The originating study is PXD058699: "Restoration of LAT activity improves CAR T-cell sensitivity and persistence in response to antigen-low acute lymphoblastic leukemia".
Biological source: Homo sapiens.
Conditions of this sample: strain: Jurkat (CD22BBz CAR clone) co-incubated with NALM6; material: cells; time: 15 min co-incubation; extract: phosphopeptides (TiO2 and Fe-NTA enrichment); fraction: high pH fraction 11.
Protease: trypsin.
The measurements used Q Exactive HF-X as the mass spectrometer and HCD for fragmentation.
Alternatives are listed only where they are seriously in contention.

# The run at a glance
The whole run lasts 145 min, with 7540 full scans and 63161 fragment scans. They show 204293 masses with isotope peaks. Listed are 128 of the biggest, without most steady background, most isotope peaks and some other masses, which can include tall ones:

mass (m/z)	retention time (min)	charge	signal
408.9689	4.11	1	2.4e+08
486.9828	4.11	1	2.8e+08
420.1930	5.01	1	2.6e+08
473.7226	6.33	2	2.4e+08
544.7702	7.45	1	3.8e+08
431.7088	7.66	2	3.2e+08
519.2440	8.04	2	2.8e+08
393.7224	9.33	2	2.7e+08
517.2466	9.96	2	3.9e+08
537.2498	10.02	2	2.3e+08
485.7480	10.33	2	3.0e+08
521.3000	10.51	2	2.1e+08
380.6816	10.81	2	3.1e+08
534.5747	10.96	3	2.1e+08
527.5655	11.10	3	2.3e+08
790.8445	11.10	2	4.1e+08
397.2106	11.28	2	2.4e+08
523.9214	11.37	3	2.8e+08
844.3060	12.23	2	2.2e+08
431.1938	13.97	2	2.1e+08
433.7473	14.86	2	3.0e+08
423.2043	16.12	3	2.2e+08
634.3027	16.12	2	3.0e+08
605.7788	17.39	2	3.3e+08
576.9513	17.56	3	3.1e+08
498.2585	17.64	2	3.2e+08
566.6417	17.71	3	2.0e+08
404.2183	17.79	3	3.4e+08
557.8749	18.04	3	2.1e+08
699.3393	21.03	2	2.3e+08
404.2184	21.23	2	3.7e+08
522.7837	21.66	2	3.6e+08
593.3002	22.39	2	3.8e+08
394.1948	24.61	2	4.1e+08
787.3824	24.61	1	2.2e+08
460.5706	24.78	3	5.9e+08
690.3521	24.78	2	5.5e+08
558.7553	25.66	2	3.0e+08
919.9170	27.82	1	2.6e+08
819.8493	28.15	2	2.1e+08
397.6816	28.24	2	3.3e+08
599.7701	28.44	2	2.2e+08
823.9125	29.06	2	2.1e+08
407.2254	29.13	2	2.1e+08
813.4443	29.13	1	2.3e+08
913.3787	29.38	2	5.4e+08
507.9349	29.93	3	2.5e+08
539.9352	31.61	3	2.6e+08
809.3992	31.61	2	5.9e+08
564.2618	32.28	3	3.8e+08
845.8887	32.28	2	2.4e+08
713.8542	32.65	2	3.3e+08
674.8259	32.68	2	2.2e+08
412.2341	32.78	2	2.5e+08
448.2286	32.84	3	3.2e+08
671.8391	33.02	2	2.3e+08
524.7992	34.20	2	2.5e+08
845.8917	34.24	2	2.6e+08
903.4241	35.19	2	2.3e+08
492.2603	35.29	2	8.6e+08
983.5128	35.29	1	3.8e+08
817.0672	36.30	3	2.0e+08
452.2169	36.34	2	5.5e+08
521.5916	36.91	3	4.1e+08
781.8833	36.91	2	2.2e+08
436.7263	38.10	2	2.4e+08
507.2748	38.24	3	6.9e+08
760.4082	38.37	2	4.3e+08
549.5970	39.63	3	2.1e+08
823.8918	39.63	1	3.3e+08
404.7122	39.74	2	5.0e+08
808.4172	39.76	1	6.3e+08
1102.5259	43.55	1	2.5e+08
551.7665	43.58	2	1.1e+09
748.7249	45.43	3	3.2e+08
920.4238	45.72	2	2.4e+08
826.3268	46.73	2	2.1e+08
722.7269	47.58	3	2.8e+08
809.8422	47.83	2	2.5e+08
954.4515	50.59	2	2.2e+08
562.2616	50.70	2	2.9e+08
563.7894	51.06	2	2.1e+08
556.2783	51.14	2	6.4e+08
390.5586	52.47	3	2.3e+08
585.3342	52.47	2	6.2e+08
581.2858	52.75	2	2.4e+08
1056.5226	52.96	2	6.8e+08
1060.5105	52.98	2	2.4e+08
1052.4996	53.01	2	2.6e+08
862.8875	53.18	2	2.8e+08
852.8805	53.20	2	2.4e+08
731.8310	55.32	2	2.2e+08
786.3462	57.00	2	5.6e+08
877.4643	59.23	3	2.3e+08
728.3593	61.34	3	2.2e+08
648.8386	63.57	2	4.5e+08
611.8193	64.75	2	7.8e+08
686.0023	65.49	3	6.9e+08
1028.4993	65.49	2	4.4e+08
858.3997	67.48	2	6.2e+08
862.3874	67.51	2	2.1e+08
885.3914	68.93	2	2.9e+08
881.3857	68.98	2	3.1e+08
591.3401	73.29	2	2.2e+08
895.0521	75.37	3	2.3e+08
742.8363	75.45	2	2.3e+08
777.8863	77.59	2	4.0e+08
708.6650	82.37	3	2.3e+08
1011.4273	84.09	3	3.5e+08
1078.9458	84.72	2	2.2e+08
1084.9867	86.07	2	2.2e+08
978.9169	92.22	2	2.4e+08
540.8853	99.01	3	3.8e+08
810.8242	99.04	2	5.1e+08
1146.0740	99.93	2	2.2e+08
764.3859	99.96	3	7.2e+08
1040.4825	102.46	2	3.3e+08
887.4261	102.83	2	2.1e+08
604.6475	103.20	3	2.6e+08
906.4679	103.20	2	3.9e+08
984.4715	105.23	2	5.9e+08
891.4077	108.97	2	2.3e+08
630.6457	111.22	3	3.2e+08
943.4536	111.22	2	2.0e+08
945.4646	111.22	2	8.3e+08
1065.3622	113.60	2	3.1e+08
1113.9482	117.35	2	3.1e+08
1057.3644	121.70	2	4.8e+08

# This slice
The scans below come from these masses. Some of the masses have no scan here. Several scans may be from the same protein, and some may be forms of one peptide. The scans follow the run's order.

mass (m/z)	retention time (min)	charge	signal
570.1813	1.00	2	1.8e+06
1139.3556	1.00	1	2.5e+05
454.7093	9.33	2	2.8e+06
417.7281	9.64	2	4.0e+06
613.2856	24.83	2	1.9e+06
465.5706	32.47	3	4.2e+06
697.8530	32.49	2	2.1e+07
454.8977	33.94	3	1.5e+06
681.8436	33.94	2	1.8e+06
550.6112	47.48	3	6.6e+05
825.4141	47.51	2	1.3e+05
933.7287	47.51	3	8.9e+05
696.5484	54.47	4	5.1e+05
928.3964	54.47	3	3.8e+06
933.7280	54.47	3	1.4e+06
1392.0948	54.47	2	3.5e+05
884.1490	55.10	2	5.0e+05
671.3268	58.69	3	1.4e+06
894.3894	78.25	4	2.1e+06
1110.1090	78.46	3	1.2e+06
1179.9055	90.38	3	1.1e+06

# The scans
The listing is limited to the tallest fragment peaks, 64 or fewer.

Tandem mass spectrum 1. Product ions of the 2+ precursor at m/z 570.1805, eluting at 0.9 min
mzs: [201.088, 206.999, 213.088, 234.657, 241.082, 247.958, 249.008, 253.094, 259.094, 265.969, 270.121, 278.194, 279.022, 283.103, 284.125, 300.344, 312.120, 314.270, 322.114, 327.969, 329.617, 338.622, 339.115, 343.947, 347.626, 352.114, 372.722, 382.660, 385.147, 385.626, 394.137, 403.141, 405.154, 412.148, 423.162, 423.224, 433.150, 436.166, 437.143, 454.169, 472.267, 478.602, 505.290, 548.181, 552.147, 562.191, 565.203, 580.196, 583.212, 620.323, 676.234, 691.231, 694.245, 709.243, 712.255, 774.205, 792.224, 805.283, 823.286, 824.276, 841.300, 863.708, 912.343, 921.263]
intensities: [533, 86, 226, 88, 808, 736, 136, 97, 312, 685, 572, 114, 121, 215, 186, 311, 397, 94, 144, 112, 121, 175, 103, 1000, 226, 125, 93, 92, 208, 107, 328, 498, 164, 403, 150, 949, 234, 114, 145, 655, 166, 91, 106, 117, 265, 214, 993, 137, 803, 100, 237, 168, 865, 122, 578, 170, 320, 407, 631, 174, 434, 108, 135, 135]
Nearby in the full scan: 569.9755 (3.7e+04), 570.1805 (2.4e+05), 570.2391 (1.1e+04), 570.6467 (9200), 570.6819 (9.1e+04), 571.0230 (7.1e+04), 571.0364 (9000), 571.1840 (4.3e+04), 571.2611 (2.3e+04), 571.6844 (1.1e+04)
Putative peptide: EAEEES[Phospho]DHN
Reliability: 0.99
Could also be: n/a
Peak annotations: y2 (270.121) | y3 (385.147) | y4 (552.147) | b2 (201.088) | y2-NH3 (253.094) | y4-H3PO4 (454.169) | y5-H3PO4 (583.212) | y6-H3PO4 (712.255) | y6-H2O (792.224) | y7-H3PO4 (841.300) | y7-H2O (921.263) | y8-H3PO4 (912.343) | b3-H2O (312.120)

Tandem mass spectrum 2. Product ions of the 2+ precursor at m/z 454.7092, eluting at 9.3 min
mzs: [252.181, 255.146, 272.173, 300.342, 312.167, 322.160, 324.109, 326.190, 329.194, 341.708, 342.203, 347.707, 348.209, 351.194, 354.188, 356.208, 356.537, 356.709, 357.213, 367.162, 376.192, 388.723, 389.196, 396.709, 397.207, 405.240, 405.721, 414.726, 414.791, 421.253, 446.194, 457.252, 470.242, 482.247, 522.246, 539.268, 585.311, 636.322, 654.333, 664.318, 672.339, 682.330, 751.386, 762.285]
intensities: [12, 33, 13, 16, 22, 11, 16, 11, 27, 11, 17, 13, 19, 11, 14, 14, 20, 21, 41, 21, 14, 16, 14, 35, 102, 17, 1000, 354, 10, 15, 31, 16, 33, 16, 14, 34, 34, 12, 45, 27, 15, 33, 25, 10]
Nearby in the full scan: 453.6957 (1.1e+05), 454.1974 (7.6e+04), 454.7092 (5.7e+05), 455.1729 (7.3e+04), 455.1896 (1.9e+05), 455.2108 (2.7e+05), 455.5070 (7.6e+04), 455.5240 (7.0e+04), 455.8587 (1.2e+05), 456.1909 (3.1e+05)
Putative peptide: RS[Phospho]QQGPR
Reliability: 0.99
Could also be: n/a
Peak annotations: y2 (272.173) | y3 (329.194) | y4 (457.252) | y5 (585.311) | b2 (324.109) | y2-NH3 (255.146) | y3-NH3 (312.167) | y6-H3PO4 (654.333) | b3-H3PO4 (354.188) | b4-H3PO4 (482.247) | b5-H3PO4 (539.268) | b6-H3PO4 (636.322) | parent-H3PO4++ (405.721) | parent-NH3++ (446.194)

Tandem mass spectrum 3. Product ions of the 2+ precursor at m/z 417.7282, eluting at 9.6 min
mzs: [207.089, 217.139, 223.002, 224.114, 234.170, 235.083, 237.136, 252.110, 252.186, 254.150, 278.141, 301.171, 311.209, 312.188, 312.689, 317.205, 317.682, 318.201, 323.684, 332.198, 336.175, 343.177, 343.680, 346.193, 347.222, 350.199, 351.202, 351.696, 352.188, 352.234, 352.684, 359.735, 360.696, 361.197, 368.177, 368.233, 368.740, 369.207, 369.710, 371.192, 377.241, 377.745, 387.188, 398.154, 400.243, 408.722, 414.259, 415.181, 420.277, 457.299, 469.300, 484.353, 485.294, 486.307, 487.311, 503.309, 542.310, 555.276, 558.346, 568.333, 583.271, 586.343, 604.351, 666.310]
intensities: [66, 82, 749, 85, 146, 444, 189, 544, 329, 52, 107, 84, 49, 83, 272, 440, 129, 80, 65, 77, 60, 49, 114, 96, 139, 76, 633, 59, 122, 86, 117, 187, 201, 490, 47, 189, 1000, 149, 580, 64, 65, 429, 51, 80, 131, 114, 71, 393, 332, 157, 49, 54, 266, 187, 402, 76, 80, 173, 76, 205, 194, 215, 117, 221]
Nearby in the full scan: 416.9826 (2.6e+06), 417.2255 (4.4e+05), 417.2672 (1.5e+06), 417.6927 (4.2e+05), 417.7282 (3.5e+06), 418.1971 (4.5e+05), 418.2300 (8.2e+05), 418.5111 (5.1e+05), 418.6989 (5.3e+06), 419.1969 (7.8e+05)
Putative peptide: AR[Label:13C(6)]T[Phospho]PATK[Label:2H(4)]
Reliability: 0.99
Could also be: n/a
Peak annotations: y2 (252.186) | y4 (420.277) | b3 (415.181) | b5 (583.271) | y2-H2O (234.170) | y5-H3PO4 (503.309) | b2-NH3 (217.139) | b3-H3PO4 (317.205) | b3-NH3 (398.154) | b4-H3PO4 (414.259) | b5-H3PO4 (485.294) | b6-H3PO4 (586.343) | b6-H2O (666.310) | a3 (387.188) | a5 (555.276) | parent-H3PO4++ (368.740) | parent-H2O++ (408.722)

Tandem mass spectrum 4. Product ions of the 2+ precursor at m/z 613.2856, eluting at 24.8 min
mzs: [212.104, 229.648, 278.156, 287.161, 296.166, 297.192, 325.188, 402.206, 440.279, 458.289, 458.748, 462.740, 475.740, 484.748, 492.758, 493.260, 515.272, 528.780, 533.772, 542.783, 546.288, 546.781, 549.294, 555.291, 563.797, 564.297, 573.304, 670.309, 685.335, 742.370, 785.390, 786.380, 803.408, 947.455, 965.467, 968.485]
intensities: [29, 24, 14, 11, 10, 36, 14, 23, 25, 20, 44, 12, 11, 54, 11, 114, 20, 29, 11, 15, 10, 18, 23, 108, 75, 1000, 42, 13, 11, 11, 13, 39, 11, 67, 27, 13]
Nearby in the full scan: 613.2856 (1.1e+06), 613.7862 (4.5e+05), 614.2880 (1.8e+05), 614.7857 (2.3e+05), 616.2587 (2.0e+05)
Putative peptide: AAS[Phospho]LTEDR[Label:13C(6)]DR[Label:13C(6)]
Reliability: 0.99
Could also be: n/a
Peak annotations: y2 (296.166) | y3 (458.289) | y6 (803.408) | y6++ (402.206) | y7++ (458.748) | y2-H2O (278.156) | y3-H2O (440.279) | y5-NH3 (685.335) | y6-H2O (785.390) | y6-NH3 (786.380) | y8-H3PO4++ (493.260) | y9-H3PO4++ (528.780) | b3-H3PO4 (212.104) | b4-H3PO4 (325.188) | b7-H3PO4 (670.309) | b9-H3PO4 (947.455) | parent-H3PO4++ (564.297)

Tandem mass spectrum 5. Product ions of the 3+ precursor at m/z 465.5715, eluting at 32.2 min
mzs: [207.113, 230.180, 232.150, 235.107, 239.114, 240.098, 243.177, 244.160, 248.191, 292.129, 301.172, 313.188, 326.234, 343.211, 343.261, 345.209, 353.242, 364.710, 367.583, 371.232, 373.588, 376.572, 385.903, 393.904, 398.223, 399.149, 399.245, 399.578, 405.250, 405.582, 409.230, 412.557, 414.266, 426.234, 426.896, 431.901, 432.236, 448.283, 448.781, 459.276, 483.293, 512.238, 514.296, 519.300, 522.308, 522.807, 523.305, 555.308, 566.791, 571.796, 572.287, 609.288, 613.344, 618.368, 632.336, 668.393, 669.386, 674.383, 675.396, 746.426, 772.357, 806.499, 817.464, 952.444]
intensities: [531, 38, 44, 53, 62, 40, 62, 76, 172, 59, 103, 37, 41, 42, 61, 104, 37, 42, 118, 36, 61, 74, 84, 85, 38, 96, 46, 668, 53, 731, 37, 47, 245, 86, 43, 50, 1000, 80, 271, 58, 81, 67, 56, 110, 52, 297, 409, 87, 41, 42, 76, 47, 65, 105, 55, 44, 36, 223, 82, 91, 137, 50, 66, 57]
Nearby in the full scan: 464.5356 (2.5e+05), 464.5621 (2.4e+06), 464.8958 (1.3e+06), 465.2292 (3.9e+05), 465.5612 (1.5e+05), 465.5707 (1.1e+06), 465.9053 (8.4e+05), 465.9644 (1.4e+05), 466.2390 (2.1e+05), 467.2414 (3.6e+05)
Putative peptide: AYQQK[Label:2H(4)]PYPS[Phospho]PK[Label:2H(4)]
Reliability: 0.99
Could also be: n/a
Peak annotations: y2 (248.191) | y4 (512.238) | y6 (772.357) | b2 (235.107) | y2-H2O (230.180) | y4-H3PO4 (414.266) | y6-H3PO4 (674.383) | y7-H3PO4 (806.499) | y9-H2O++ (571.796) | y9-NH3++ (572.287) | y10-H3PO4++ (613.344) | a2 (207.113)

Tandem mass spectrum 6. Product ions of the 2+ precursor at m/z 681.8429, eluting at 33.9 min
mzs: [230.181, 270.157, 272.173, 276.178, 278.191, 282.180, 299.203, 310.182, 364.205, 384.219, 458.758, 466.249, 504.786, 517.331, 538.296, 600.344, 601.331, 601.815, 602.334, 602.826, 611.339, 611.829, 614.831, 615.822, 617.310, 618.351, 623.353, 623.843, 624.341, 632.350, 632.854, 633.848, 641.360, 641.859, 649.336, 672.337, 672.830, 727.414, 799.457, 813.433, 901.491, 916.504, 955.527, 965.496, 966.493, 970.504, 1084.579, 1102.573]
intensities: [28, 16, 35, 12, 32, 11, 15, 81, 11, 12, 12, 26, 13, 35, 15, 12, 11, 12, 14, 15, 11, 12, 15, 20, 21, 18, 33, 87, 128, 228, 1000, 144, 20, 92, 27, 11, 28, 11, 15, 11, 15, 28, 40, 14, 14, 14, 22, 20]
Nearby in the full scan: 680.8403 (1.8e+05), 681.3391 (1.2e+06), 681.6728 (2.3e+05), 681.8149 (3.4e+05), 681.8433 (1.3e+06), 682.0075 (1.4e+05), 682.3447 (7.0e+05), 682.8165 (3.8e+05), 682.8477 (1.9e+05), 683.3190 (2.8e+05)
Putative peptide: R[Label:13C(6)]SFS[Phospho]K[Label:2H(4)]EVEER[Label:13C(6)]
Reliability: 0.60
Could also be: R[Label:13C(6)]S[Phospho]FSK[Label:2H(4)]EVEER[Label:13C(6)] 0.30
The doubt is over which residue is modified.
Peak annotations (best match): y2 (310.182) | y4 (538.296) | y6 (799.457) | y5-H2O (649.336) | y9-H3PO4 (1102.573) | b4-H3PO4 (466.249) | b6-H3PO4 (727.414) | b6-H3PO4++ (364.205) | b8-H3PO4 (955.527) | b9-H3PO4 (1084.579) | parent-H3PO4++ (632.854) | parent-H2O++ (672.830)

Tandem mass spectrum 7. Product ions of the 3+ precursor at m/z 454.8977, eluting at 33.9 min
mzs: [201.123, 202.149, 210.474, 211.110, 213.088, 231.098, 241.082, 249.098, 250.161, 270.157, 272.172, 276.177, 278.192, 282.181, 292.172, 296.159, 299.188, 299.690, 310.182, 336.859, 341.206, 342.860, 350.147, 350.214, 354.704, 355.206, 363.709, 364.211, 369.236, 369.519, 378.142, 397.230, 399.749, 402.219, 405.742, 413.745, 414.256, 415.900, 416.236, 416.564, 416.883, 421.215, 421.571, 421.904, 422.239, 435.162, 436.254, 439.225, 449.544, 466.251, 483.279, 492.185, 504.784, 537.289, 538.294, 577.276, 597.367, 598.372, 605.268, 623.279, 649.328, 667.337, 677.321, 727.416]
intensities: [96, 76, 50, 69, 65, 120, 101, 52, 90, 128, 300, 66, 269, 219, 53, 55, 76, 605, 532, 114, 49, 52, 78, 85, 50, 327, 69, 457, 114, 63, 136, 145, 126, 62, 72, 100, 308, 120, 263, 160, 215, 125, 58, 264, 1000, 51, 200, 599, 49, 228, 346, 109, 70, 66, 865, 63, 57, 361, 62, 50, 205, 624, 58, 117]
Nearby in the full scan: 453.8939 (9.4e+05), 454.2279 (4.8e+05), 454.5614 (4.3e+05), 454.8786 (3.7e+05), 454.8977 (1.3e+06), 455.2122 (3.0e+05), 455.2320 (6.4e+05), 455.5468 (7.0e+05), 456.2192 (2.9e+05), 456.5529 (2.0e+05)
Putative peptide: R[Label:13C(6)]SFS[Phospho]K[Label:2H(4)]EVEER[Label:13C(6)]
Reliability: 0.99
Could also be: n/a
Peak annotations: y2 (310.182) | y3 (439.225) | y4 (538.294) | y5 (667.337) | b2 (250.161) | b3 (397.230) | y2-H2O (292.172) | y3-H2O (421.215) | y3-H2O++ (211.110) | y5-H2O (649.328) | b4-H3PO4 (466.251) | b5-H3PO4 (598.372) | b5-H3PO4++ (299.690) | b6-H3PO4 (727.416) | b6-H3PO4++ (364.211) | b7-H3PO4++ (413.745) | a3 (369.236) | parent-H3PO4+++ (422.239)

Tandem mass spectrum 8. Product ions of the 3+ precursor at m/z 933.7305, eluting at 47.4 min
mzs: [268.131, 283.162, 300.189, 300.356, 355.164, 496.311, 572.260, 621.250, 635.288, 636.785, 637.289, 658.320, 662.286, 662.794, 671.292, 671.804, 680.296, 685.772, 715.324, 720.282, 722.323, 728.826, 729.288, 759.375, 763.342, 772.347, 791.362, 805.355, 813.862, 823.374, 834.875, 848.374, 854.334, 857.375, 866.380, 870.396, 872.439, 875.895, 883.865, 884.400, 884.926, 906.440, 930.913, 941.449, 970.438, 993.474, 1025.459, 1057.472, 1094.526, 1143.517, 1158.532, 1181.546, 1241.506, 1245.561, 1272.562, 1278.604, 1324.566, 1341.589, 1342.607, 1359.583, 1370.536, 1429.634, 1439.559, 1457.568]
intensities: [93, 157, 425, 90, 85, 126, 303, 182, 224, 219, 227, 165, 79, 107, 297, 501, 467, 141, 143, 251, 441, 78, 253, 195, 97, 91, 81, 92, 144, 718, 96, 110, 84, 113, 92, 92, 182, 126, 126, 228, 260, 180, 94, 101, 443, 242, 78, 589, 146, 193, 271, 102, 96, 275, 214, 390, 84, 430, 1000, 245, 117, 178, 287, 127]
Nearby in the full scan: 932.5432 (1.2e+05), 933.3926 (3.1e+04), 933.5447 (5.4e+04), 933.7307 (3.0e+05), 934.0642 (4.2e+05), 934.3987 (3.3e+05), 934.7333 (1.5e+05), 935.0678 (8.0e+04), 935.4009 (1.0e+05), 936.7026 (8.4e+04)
Putative peptide: HR[Label:13C(6)]PVSSSDS[Phospho]SDESPSTSFTSGSM[Oxidation]YR[Label:13C(6)]
Reliability: 0.55
Could also be: HR[Label:13C(6)]PVSSSDSS[Phospho]DESPSTSFTSGSM[Oxidation]YR[Label:13C(6)] 0.25; HR[Label:13C(6)]PVS[Phospho]SSDSSDESPSTSFTSGSM[Oxidation]YR[Label:13C(6)] 0.05; HR[Label:13C(6)]PVSSS[Phospho]DSSDESPSTSFTSGSM[Oxidation]YR[Label:13C(6)] 0.05
The doubt is over which residue is modified.
Peak annotations (best match): y5 (635.288) | y6 (722.323) | y7 (823.374) | y8 (970.438) | y9 (1057.472) | y10 (1158.532) | y11 (1245.561) | y12 (1342.607) | y12++ (671.804) | y13 (1429.634) | y13++ (715.324) | b2 (300.189) | b4 (496.311) | b8 (872.439) | b11 (1241.506) | b11++ (621.250) | b12 (1370.536) | b12++ (685.772) | b13 (1457.568) | b13++ (729.288) | y7-CH4SO (759.375) | y7-H2O (805.355) | y8-CH4SO (906.440) | y9-CH4SO (993.474) | y10-CH4SO (1094.526) | y12-CH4SO (1278.604) | b2-NH3 (283.162) | b9-H3PO4 (941.449) | b11-H3PO4 (1143.517) | b11-H3PO4++ (572.260) | b12-H3PO4 (1272.562) | b12-H3PO4++ (636.785) | b13-H3PO4 (1359.583) | b13-H2O (1439.559) | b13-H3PO4++ (680.296) | b13-H2O++ (720.282) | b14-H3PO4++ (728.826) | b15-H3PO4++ (772.347) | b17-H3PO4++ (866.380) | b12-H3PO4++ M+1 (637.289)

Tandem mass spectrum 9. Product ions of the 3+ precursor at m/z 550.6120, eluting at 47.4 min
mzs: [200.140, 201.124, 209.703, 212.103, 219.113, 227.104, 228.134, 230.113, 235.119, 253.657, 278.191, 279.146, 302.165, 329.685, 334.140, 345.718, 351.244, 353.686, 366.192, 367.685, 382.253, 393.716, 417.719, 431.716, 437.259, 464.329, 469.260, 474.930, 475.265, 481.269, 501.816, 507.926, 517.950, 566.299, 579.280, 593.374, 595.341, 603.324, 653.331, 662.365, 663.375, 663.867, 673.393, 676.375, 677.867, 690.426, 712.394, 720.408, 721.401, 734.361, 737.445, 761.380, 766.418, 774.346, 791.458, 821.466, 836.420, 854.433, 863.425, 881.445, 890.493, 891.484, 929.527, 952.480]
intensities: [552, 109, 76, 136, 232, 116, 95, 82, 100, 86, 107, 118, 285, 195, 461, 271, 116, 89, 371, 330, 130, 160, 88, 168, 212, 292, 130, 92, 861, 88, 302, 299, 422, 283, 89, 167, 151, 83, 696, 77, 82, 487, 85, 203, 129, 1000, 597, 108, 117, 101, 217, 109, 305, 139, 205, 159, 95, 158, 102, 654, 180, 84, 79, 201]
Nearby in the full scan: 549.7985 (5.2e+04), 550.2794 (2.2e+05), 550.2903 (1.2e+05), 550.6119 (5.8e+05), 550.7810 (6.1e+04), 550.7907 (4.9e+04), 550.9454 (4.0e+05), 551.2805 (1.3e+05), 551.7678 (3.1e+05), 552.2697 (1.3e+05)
Putative peptide: GAPHR[Label:13C(6)]HS[Phospho]MPELGLR[Label:13C(6)]
Reliability: 0.99
Could also be: n/a
Peak annotations: y3 (351.244) | y4 (464.329) | y5 (593.374) | y6 (690.426) | y6++ (345.718) | y7 (821.466) | y12++ (761.380) | y12+++ (507.926) | b6 (662.365) | y6-NH3 (673.393) | y8-H3PO4 (890.493) | y10-H3PO4++ (595.341) | y11-H3PO4++ (663.867) | y12-H3PO4++ (712.394) | b7-H3PO4++ (366.192) | b8-H3PO4++ (431.716) | parent-H3PO4+++ (517.950)

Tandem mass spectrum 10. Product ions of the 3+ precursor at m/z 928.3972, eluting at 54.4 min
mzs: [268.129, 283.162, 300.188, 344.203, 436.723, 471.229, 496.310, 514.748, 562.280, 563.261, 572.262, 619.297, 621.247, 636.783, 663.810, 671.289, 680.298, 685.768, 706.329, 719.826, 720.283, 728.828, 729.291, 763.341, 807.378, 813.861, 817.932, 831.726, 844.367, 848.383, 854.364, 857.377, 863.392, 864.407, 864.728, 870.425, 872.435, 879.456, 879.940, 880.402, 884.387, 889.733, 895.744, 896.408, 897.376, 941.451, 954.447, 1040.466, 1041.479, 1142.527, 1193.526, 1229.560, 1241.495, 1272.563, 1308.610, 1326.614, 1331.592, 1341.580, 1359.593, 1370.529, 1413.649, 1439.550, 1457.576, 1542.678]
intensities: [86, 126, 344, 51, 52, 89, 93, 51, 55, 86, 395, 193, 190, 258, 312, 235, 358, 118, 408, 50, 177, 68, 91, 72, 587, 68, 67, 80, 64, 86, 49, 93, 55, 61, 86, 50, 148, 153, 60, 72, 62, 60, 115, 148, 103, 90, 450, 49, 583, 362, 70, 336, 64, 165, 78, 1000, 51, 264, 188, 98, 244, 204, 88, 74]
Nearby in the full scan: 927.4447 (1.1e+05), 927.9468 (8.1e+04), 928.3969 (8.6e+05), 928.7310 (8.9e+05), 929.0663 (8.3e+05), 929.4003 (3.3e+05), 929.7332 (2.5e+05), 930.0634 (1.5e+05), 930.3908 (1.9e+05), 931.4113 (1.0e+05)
Putative peptide: HR[Label:13C(6)]PVSSSDS[Phospho]SDESPSTSFTSGSMYR[Label:13C(6)]
Reliability: 0.85
Could also be: HR[Label:13C(6)]PVSSSDSS[Phospho]DESPSTSFTSGSMYR[Label:13C(6)] 0.10
The doubt is over which residue is modified.
Peak annotations (best match): y2 (344.203) | y4 (562.280) | y5 (619.297) | y6 (706.329) | y7 (807.378) | y8 (954.447) | y9 (1041.479) | y10 (1142.527) | y11 (1229.560) | y12 (1326.614) | y12++ (663.810) | y13 (1413.649) | y14 (1542.678) | b2 (300.188) | b4 (496.310) | b8 (872.435) | b8++ (436.723) | b11 (1241.495) | b11++ (621.247) | b12 (1370.529) | b12++ (685.768) | b13 (1457.576) | b13++ (729.291) | y10-NH3++ (563.261) | y12-H2O (1308.610) | y14-NH3++ (763.341) | b2-NH3 (283.162) | b9-H3PO4 (941.451) | b9-H3PO4++ (471.229) | b10-H3PO4++ (514.748) | b11-H3PO4++ (572.262) | b12-H3PO4 (1272.563) | b12-H3PO4++ (636.783) | b13-H3PO4 (1359.593) | b13-H2O (1439.550) | b13-H3PO4++ (680.298) | b13-H2O++ (720.283) | b14-H3PO4++ (728.828) | parent-H3PO4+++ (895.744)

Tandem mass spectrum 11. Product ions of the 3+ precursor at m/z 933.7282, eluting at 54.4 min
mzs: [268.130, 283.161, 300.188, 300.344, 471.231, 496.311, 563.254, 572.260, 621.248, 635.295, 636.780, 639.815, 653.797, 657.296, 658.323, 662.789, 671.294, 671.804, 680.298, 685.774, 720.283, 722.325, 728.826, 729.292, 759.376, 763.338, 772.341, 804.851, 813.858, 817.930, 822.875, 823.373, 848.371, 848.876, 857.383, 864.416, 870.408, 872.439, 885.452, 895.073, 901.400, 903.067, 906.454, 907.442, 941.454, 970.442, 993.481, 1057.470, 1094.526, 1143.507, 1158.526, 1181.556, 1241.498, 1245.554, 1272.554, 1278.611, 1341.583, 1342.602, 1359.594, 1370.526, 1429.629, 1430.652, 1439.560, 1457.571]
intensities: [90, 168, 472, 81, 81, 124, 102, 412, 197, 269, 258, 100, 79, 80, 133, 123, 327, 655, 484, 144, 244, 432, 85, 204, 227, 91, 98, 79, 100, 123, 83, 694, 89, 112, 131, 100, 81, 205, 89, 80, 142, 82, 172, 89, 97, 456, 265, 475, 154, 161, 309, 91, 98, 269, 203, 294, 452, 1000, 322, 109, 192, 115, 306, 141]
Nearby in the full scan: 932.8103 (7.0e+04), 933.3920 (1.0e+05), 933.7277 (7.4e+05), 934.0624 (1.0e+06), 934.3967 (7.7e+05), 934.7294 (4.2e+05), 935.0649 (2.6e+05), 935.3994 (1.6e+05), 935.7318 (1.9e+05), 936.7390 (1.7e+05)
Against scan 10, the neutral mass is about 15.99 Da heavier. Shared peaks include that scan's b4, b8, b11, b11++, b12, b12++, b13 and b13++. Shifted by that mass: that scan's y5 to 635.295, y6 to 722.325, y7 to 823.373, y8 to 970.442, y9 to 1057.470.
Putative peptide: HR[Label:13C(6)]PVSSSDS[Phospho]SDESPSTSFTSGSM[Oxidation]YR[Label:13C(6)]
Reliability: 0.70
Could also be: HR[Label:13C(6)]PVS[Phospho]SSDSSDESPSTSFTSGSM[Oxidation]YR[Label:13C(6)] 0.05; HR[Label:13C(6)]PVSSS[Phospho]DSSDESPSTSFTSGSM[Oxidation]YR[Label:13C(6)] 0.05; HR[Label:13C(6)]PVSS[Phospho]SDSSDESPSTSFTSGSM[Oxidation]YR[Label:13C(6)] 0.05
The doubt is over which residue is modified.
Peak annotations (best match): y5 (635.295) | y6 (722.325) | y7 (823.373) | y8 (970.442) | y9 (1057.470) | y10 (1158.526) | y11 (1245.554) | y12 (1342.602) | y12++ (671.804) | y13 (1429.629) | b2 (300.188) | b4 (496.311) | b8 (872.439) | b11 (1241.498) | b11++ (621.248) | b12 (1370.526) | b12++ (685.774) | b13 (1457.571) | b13++ (729.292) | y6-CH4SO (658.323) | y7-CH4SO (759.376) | y9-CH4SO (993.481) | y10-CH4SO (1094.526) | y11-CH4SO (1181.556) | y12-CH4SO (1278.611) | y12-H2O++ (662.789) | b2-NH3 (283.161) | b9-H3PO4 (941.454) | b9-H3PO4++ (471.231) | b11-H3PO4 (1143.507) | b11-H3PO4++ (572.260) | b12-H3PO4 (1272.554) | b12-H3PO4++ (636.780) | b13-H3PO4 (1359.594) | b13-H2O (1439.560) | b13-H3PO4++ (680.298) | b13-H2O++ (720.283) | b14-H3PO4++ (728.826) | b15-H3PO4++ (772.341) | b16-H3PO4++ (822.875)

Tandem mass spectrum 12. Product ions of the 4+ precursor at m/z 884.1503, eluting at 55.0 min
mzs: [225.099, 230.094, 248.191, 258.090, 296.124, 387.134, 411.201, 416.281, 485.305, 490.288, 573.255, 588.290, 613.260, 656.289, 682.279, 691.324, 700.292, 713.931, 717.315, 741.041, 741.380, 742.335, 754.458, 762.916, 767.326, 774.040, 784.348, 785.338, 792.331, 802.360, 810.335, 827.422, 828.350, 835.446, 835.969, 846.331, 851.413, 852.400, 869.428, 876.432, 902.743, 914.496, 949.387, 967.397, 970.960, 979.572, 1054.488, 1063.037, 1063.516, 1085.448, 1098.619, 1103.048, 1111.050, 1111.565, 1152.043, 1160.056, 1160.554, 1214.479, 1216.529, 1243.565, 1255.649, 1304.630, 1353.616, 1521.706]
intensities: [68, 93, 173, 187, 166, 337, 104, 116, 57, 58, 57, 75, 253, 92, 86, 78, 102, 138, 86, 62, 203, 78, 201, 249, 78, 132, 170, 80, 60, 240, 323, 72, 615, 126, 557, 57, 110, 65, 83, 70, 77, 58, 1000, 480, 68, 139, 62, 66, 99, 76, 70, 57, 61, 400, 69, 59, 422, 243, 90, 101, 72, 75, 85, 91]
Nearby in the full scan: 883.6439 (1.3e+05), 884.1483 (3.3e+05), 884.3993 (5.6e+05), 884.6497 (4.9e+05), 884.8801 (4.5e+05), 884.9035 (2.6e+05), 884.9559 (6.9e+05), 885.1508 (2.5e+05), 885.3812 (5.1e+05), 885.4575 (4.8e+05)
Putative peptide: HSSVSDSQPC[Carbamidomethyl]EPPSVGTEYSQGAS[Phospho]PQPQHQLK[Label:2H(4)]
Reliability: 0.40
Could also be: HSSVSDSQPC[Carbamidomethyl]EPPS[Phospho]VGTEYSQGASPQPQHQLK[Label:2H(4)] 0.20; HSSVSDSQPC[Carbamidomethyl]EPPSVGTEYS[Phospho]QGASPQPQHQLK[Label:2H(4)] 0.20; HSSVSDSQPC[Carbamidomethyl]EPPSVGT[Phospho]EYSQGASPQPQHQLK[Label:2H(4)] 0.05
The doubt is over which residue is modified.
Peak annotations (best match): y6 (754.458) | y8 (979.572) | y8++ (490.288) | y21++ (1160.554) | y21+++ (774.040) | y24++ (1353.616) | y24+++ (902.743) | b2 (225.099) | b4 (411.201) | b6 (613.260) | b7 (700.292) | b8 (828.350) | b10 (1085.448) | b11 (1214.479) | y19-H2O++ (1054.488) | y20-H3PO4++ (1063.037) | y21-H3PO4++ (1111.565) | y21-NH3++ (1152.043) | y24-H3PO4++ (1304.630) | b7-H2O (682.279) | b8-H2O (810.335) | int PC[Carbamidomethyl]E (387.134) | int PQPQH (588.290)

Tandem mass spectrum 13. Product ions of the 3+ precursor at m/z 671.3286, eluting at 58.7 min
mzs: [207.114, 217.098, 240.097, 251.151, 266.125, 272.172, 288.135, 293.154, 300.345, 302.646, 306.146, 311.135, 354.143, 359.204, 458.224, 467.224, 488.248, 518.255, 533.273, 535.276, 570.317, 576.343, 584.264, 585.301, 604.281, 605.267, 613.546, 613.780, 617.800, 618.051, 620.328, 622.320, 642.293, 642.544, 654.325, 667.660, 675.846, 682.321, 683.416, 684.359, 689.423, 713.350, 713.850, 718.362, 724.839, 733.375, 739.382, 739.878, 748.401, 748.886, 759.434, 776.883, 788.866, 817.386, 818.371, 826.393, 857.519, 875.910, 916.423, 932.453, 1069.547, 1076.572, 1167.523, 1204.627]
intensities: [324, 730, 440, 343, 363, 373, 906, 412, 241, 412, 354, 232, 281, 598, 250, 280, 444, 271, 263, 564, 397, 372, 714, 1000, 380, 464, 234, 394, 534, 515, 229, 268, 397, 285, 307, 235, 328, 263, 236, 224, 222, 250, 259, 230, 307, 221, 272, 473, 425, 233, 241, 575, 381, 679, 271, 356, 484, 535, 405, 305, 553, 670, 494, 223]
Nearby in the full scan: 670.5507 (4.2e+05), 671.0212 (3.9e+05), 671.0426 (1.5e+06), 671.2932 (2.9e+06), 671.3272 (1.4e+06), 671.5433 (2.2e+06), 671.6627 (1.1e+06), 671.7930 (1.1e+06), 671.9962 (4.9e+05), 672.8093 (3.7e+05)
Putative peptide: FSALQQAVPTES[Phospho]TDNR[Label:13C(6)]R[Label:13C(6)]
Reliability: 0.50
Could also be: FSALQQAVPTEST[Phospho]DNR[Label:13C(6)]R[Label:13C(6)] 0.20; FSALQQAVPT[Phospho]ESTDNR[Label:13C(6)]R[Label:13C(6)] 0.10; other 0.20
The doubt is over which residue is modified.
Peak annotations (best match): y9 (1167.523) | y9++ (584.264) | b3 (306.146) | b16++ (916.423) | y9-H3PO4 (1069.547) | y9-H3PO4++ (535.276) | y11-H3PO4++ (620.328) | y12-H3PO4++ (684.359) | y12-NH3++ (724.839) | y13-NH3++ (788.866) | b2-H2O (217.098) | b3-H2O (288.135) | a2 (207.114)

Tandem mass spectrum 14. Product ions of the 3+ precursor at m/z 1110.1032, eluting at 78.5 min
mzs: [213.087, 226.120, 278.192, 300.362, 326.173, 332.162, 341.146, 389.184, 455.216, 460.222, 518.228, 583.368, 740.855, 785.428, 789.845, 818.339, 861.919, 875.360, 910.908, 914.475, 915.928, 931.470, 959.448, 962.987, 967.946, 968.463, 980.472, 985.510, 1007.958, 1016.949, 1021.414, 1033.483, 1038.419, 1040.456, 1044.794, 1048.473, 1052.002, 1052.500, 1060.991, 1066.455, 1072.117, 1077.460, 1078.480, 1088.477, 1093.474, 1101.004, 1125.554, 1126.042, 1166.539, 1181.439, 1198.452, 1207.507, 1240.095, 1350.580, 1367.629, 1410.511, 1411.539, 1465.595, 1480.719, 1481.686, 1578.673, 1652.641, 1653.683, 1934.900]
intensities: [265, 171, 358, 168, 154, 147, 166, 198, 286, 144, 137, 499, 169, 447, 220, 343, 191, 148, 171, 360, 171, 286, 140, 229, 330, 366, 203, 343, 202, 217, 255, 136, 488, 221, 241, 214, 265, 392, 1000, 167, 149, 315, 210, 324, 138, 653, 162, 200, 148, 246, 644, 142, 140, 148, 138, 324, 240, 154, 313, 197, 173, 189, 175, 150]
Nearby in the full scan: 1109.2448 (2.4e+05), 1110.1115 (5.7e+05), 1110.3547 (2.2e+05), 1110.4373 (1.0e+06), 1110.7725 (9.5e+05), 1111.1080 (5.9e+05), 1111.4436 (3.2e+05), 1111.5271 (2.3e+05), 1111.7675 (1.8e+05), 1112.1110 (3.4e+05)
Putative peptide: APYQENDGYC[Carbamidomethyl]PDLELS[Phospho]DS[Phospho]EAESDGNK[Label:2H(4)]EK[Label:2H(4)]
Reliability: 0.90
Could also be: n/a
Peak annotations: y5 (583.368) | y7 (785.428) | y8 (914.475) | y9 (985.510) | b3 (332.162) | b4 (460.222) | b7 (818.339) | b8 (875.360) | b9 (1038.419) | b10 (1198.452) | b14 (1652.641) | y13-H3PO4 (1465.595) | y14-H3PO4 (1578.673) | y14-H3PO4++ (789.845) | y16-H3PO4++ (910.908) | y18-H3PO4++ (1016.949) | b10-NH3 (1181.439) | parent-H3PO4+++ (1077.460) | int PDL (326.173) | int PYQ (389.184) | int PDLE (455.216) | int PYQE (518.228)

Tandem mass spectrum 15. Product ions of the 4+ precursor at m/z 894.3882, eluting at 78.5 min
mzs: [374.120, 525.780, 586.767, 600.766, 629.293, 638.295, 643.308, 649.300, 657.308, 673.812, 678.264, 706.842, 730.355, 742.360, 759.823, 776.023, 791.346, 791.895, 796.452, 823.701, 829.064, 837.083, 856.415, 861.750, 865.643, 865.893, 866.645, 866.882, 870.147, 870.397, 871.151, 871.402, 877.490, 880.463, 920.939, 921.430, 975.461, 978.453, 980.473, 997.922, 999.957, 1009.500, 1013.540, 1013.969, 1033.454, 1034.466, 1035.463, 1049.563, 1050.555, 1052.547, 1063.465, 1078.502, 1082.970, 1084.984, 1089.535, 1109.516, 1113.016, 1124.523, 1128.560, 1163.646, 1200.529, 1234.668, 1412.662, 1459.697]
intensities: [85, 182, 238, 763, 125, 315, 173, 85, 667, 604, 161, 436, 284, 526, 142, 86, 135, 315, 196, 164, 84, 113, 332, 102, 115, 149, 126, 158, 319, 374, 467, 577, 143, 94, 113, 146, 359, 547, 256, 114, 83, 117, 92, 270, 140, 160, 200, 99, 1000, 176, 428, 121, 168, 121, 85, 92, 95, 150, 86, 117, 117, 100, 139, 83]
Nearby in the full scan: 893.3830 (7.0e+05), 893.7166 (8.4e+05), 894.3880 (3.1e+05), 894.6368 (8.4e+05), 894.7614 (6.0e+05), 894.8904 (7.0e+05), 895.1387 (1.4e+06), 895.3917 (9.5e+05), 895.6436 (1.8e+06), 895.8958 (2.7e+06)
Putative peptide: unknown

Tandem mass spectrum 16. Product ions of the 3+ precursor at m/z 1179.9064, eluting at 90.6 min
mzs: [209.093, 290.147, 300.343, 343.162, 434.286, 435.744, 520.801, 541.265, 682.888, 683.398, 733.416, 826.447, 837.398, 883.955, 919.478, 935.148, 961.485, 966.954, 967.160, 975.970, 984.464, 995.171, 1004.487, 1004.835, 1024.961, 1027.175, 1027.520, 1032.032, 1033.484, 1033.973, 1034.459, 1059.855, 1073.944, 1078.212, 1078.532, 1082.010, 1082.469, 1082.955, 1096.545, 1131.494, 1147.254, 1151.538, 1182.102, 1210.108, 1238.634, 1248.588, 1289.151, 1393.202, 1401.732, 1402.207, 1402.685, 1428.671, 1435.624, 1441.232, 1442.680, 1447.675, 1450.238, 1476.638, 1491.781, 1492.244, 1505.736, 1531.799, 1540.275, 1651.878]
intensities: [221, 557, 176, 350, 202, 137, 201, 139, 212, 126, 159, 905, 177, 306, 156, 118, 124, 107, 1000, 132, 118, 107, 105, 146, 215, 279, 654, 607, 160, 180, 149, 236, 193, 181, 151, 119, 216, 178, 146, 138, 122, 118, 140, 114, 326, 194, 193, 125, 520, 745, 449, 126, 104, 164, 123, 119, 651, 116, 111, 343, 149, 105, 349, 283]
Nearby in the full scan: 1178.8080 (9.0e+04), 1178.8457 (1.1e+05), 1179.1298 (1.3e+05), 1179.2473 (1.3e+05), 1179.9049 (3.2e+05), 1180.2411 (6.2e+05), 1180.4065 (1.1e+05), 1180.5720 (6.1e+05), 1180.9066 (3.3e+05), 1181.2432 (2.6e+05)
Putative peptide: TASTPT[Phospho]PPQTGGGLEPQAN[Deamidated]GETPQVAVIVRPDDR
Reliability: 0.90
Could also be: n/a
Peak annotations: y2 (290.147) | y7++ (435.744) | y9++ (520.801) | y12++ (682.888) | y13++ (733.416) | y15 (1651.878) | y15++ (826.447) | y16++ (883.955) | y17++ (919.478) | y19++ (1032.032) | y20++ (1096.545) | y23++ (1210.108) | y24++ (1238.634) | y25++ (1289.151) | y27++ (1401.732) | y28++ (1450.238) | y27-NH3++ (1393.202) | y28-H2O++ (1441.232) | y30-H3PO4++ (1540.275) | b4-H2O (343.162) | b6-H3PO4 (541.265) | b12-H3PO4 (1078.532) | parent-H3PO4+++ (1147.254)

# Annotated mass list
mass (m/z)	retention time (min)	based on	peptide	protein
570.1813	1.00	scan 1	EAEEES[Phospho]DHN	EIF4G1
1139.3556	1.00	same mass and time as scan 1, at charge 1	EAEEES[Phospho]DHN	EIF4G1
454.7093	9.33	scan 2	RS[Phospho]QQGPR	EIF4G1
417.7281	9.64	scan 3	AR[Label:13C(6)]T[Phospho]PATK[Label:2H(4)]	EIF4G1
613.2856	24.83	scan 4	AAS[Phospho]LTEDR[Label:13C(6)]DR[Label:13C(6)]	EIF4G1
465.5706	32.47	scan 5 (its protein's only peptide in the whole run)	AYQQK[Label:2H(4)]PYPS[Phospho]PK[Label:2H(4)]	CUX1 (rests on one peptide)
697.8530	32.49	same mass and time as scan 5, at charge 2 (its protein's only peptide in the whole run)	AYQQK[Label:2H(4)]PYPS[Phospho]PK[Label:2H(4)]	CUX1 (rests on one peptide)
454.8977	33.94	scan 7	R[Label:13C(6)]SFS[Phospho]K[Label:2H(4)]EVEER[Label:13C(6)]	EIF4G1
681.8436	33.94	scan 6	R[Label:13C(6)]SFS[Phospho]K[Label:2H(4)]EVEER[Label:13C(6)] (site uncertain)	EIF4G1
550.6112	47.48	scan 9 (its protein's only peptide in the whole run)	GAPHR[Label:13C(6)]HS[Phospho]MPELGLR[Label:13C(6)]	PRICKLE3 (rests on one peptide)
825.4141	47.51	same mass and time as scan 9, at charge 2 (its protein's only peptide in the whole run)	GAPHR[Label:13C(6)]HS[Phospho]MPELGLR[Label:13C(6)]	PRICKLE3 (rests on one peptide)
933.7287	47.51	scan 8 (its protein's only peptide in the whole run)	HR[Label:13C(6)]PVSSSDS[Phospho]SDESPSTSFTSGSM[Oxidation]YR[Label:13C(6)] (site uncertain)	JADE3 (rests on one peptide)
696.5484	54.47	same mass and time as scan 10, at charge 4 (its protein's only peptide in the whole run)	HR[Label:13C(6)]PVSSSDS[Phospho]SDESPSTSFTSGSMYR[Label:13C(6)] (site uncertain)	JADE3 (rests on one peptide)
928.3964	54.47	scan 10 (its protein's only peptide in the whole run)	HR[Label:13C(6)]PVSSSDS[Phospho]SDESPSTSFTSGSMYR[Label:13C(6)] (site uncertain)	JADE3 (rests on one peptide)
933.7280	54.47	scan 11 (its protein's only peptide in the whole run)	HR[Label:13C(6)]PVSSSDS[Phospho]SDESPSTSFTSGSM[Oxidation]YR[Label:13C(6)] (site uncertain)	JADE3 (rests on one peptide)
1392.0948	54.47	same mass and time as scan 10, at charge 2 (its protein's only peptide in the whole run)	HR[Label:13C(6)]PVSSSDS[Phospho]SDESPSTSFTSGSMYR[Label:13C(6)] (site uncertain)	JADE3 (rests on one peptide)
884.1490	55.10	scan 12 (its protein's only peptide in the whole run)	HSSVSDSQPC[Carbamidomethyl]EPPSVGTEYSQGAS[Phospho]PQPQHQLK[Label:2H(4)] (site uncertain)	CUX1 (rests on one peptide)
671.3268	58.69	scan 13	FSALQQAVPTES[Phospho]TDNR[Label:13C(6)]R[Label:13C(6)] (site uncertain)	EIF4G1
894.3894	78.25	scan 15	unlabelled	-
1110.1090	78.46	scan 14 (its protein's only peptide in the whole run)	APYQENDGYC[Carbamidomethyl]PDLELS[Phospho]DS[Phospho]EAESDGNK[Label:2H(4)]EK[Label:2H(4)]	JADE3 (rests on one peptide)
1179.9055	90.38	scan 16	TASTPT[Phospho]PPQTGGGLEPQAN[Deamidated]GETPQVAVIVRPDDR	EIF4G1

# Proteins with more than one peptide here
- Scans 1, 2, 3, 4, 6, 7, 13 and 16: 7 peptides of Eukaryotic translation initiation factor 4 gamma 1 (EIF4G1, Q04637). These scans cover residues 202-235, 703-709, 1123-1139, 1177-1193, 1207-1216 and 1591-1599 of its 1599 residues.
- Scans 5 and 12: 2 peptides of Homeobox protein cut-like 1 (CUX1, P39880). These scans cover residues 1214-1245 and 1262-1272 of its 1505 residues.
- Scans 8, 10, 11 and 14: 2 peptides of Protein Jade-3 (JADE3, Q92613). These scans cover residues 4-28 and 759-786 of its 823 residues.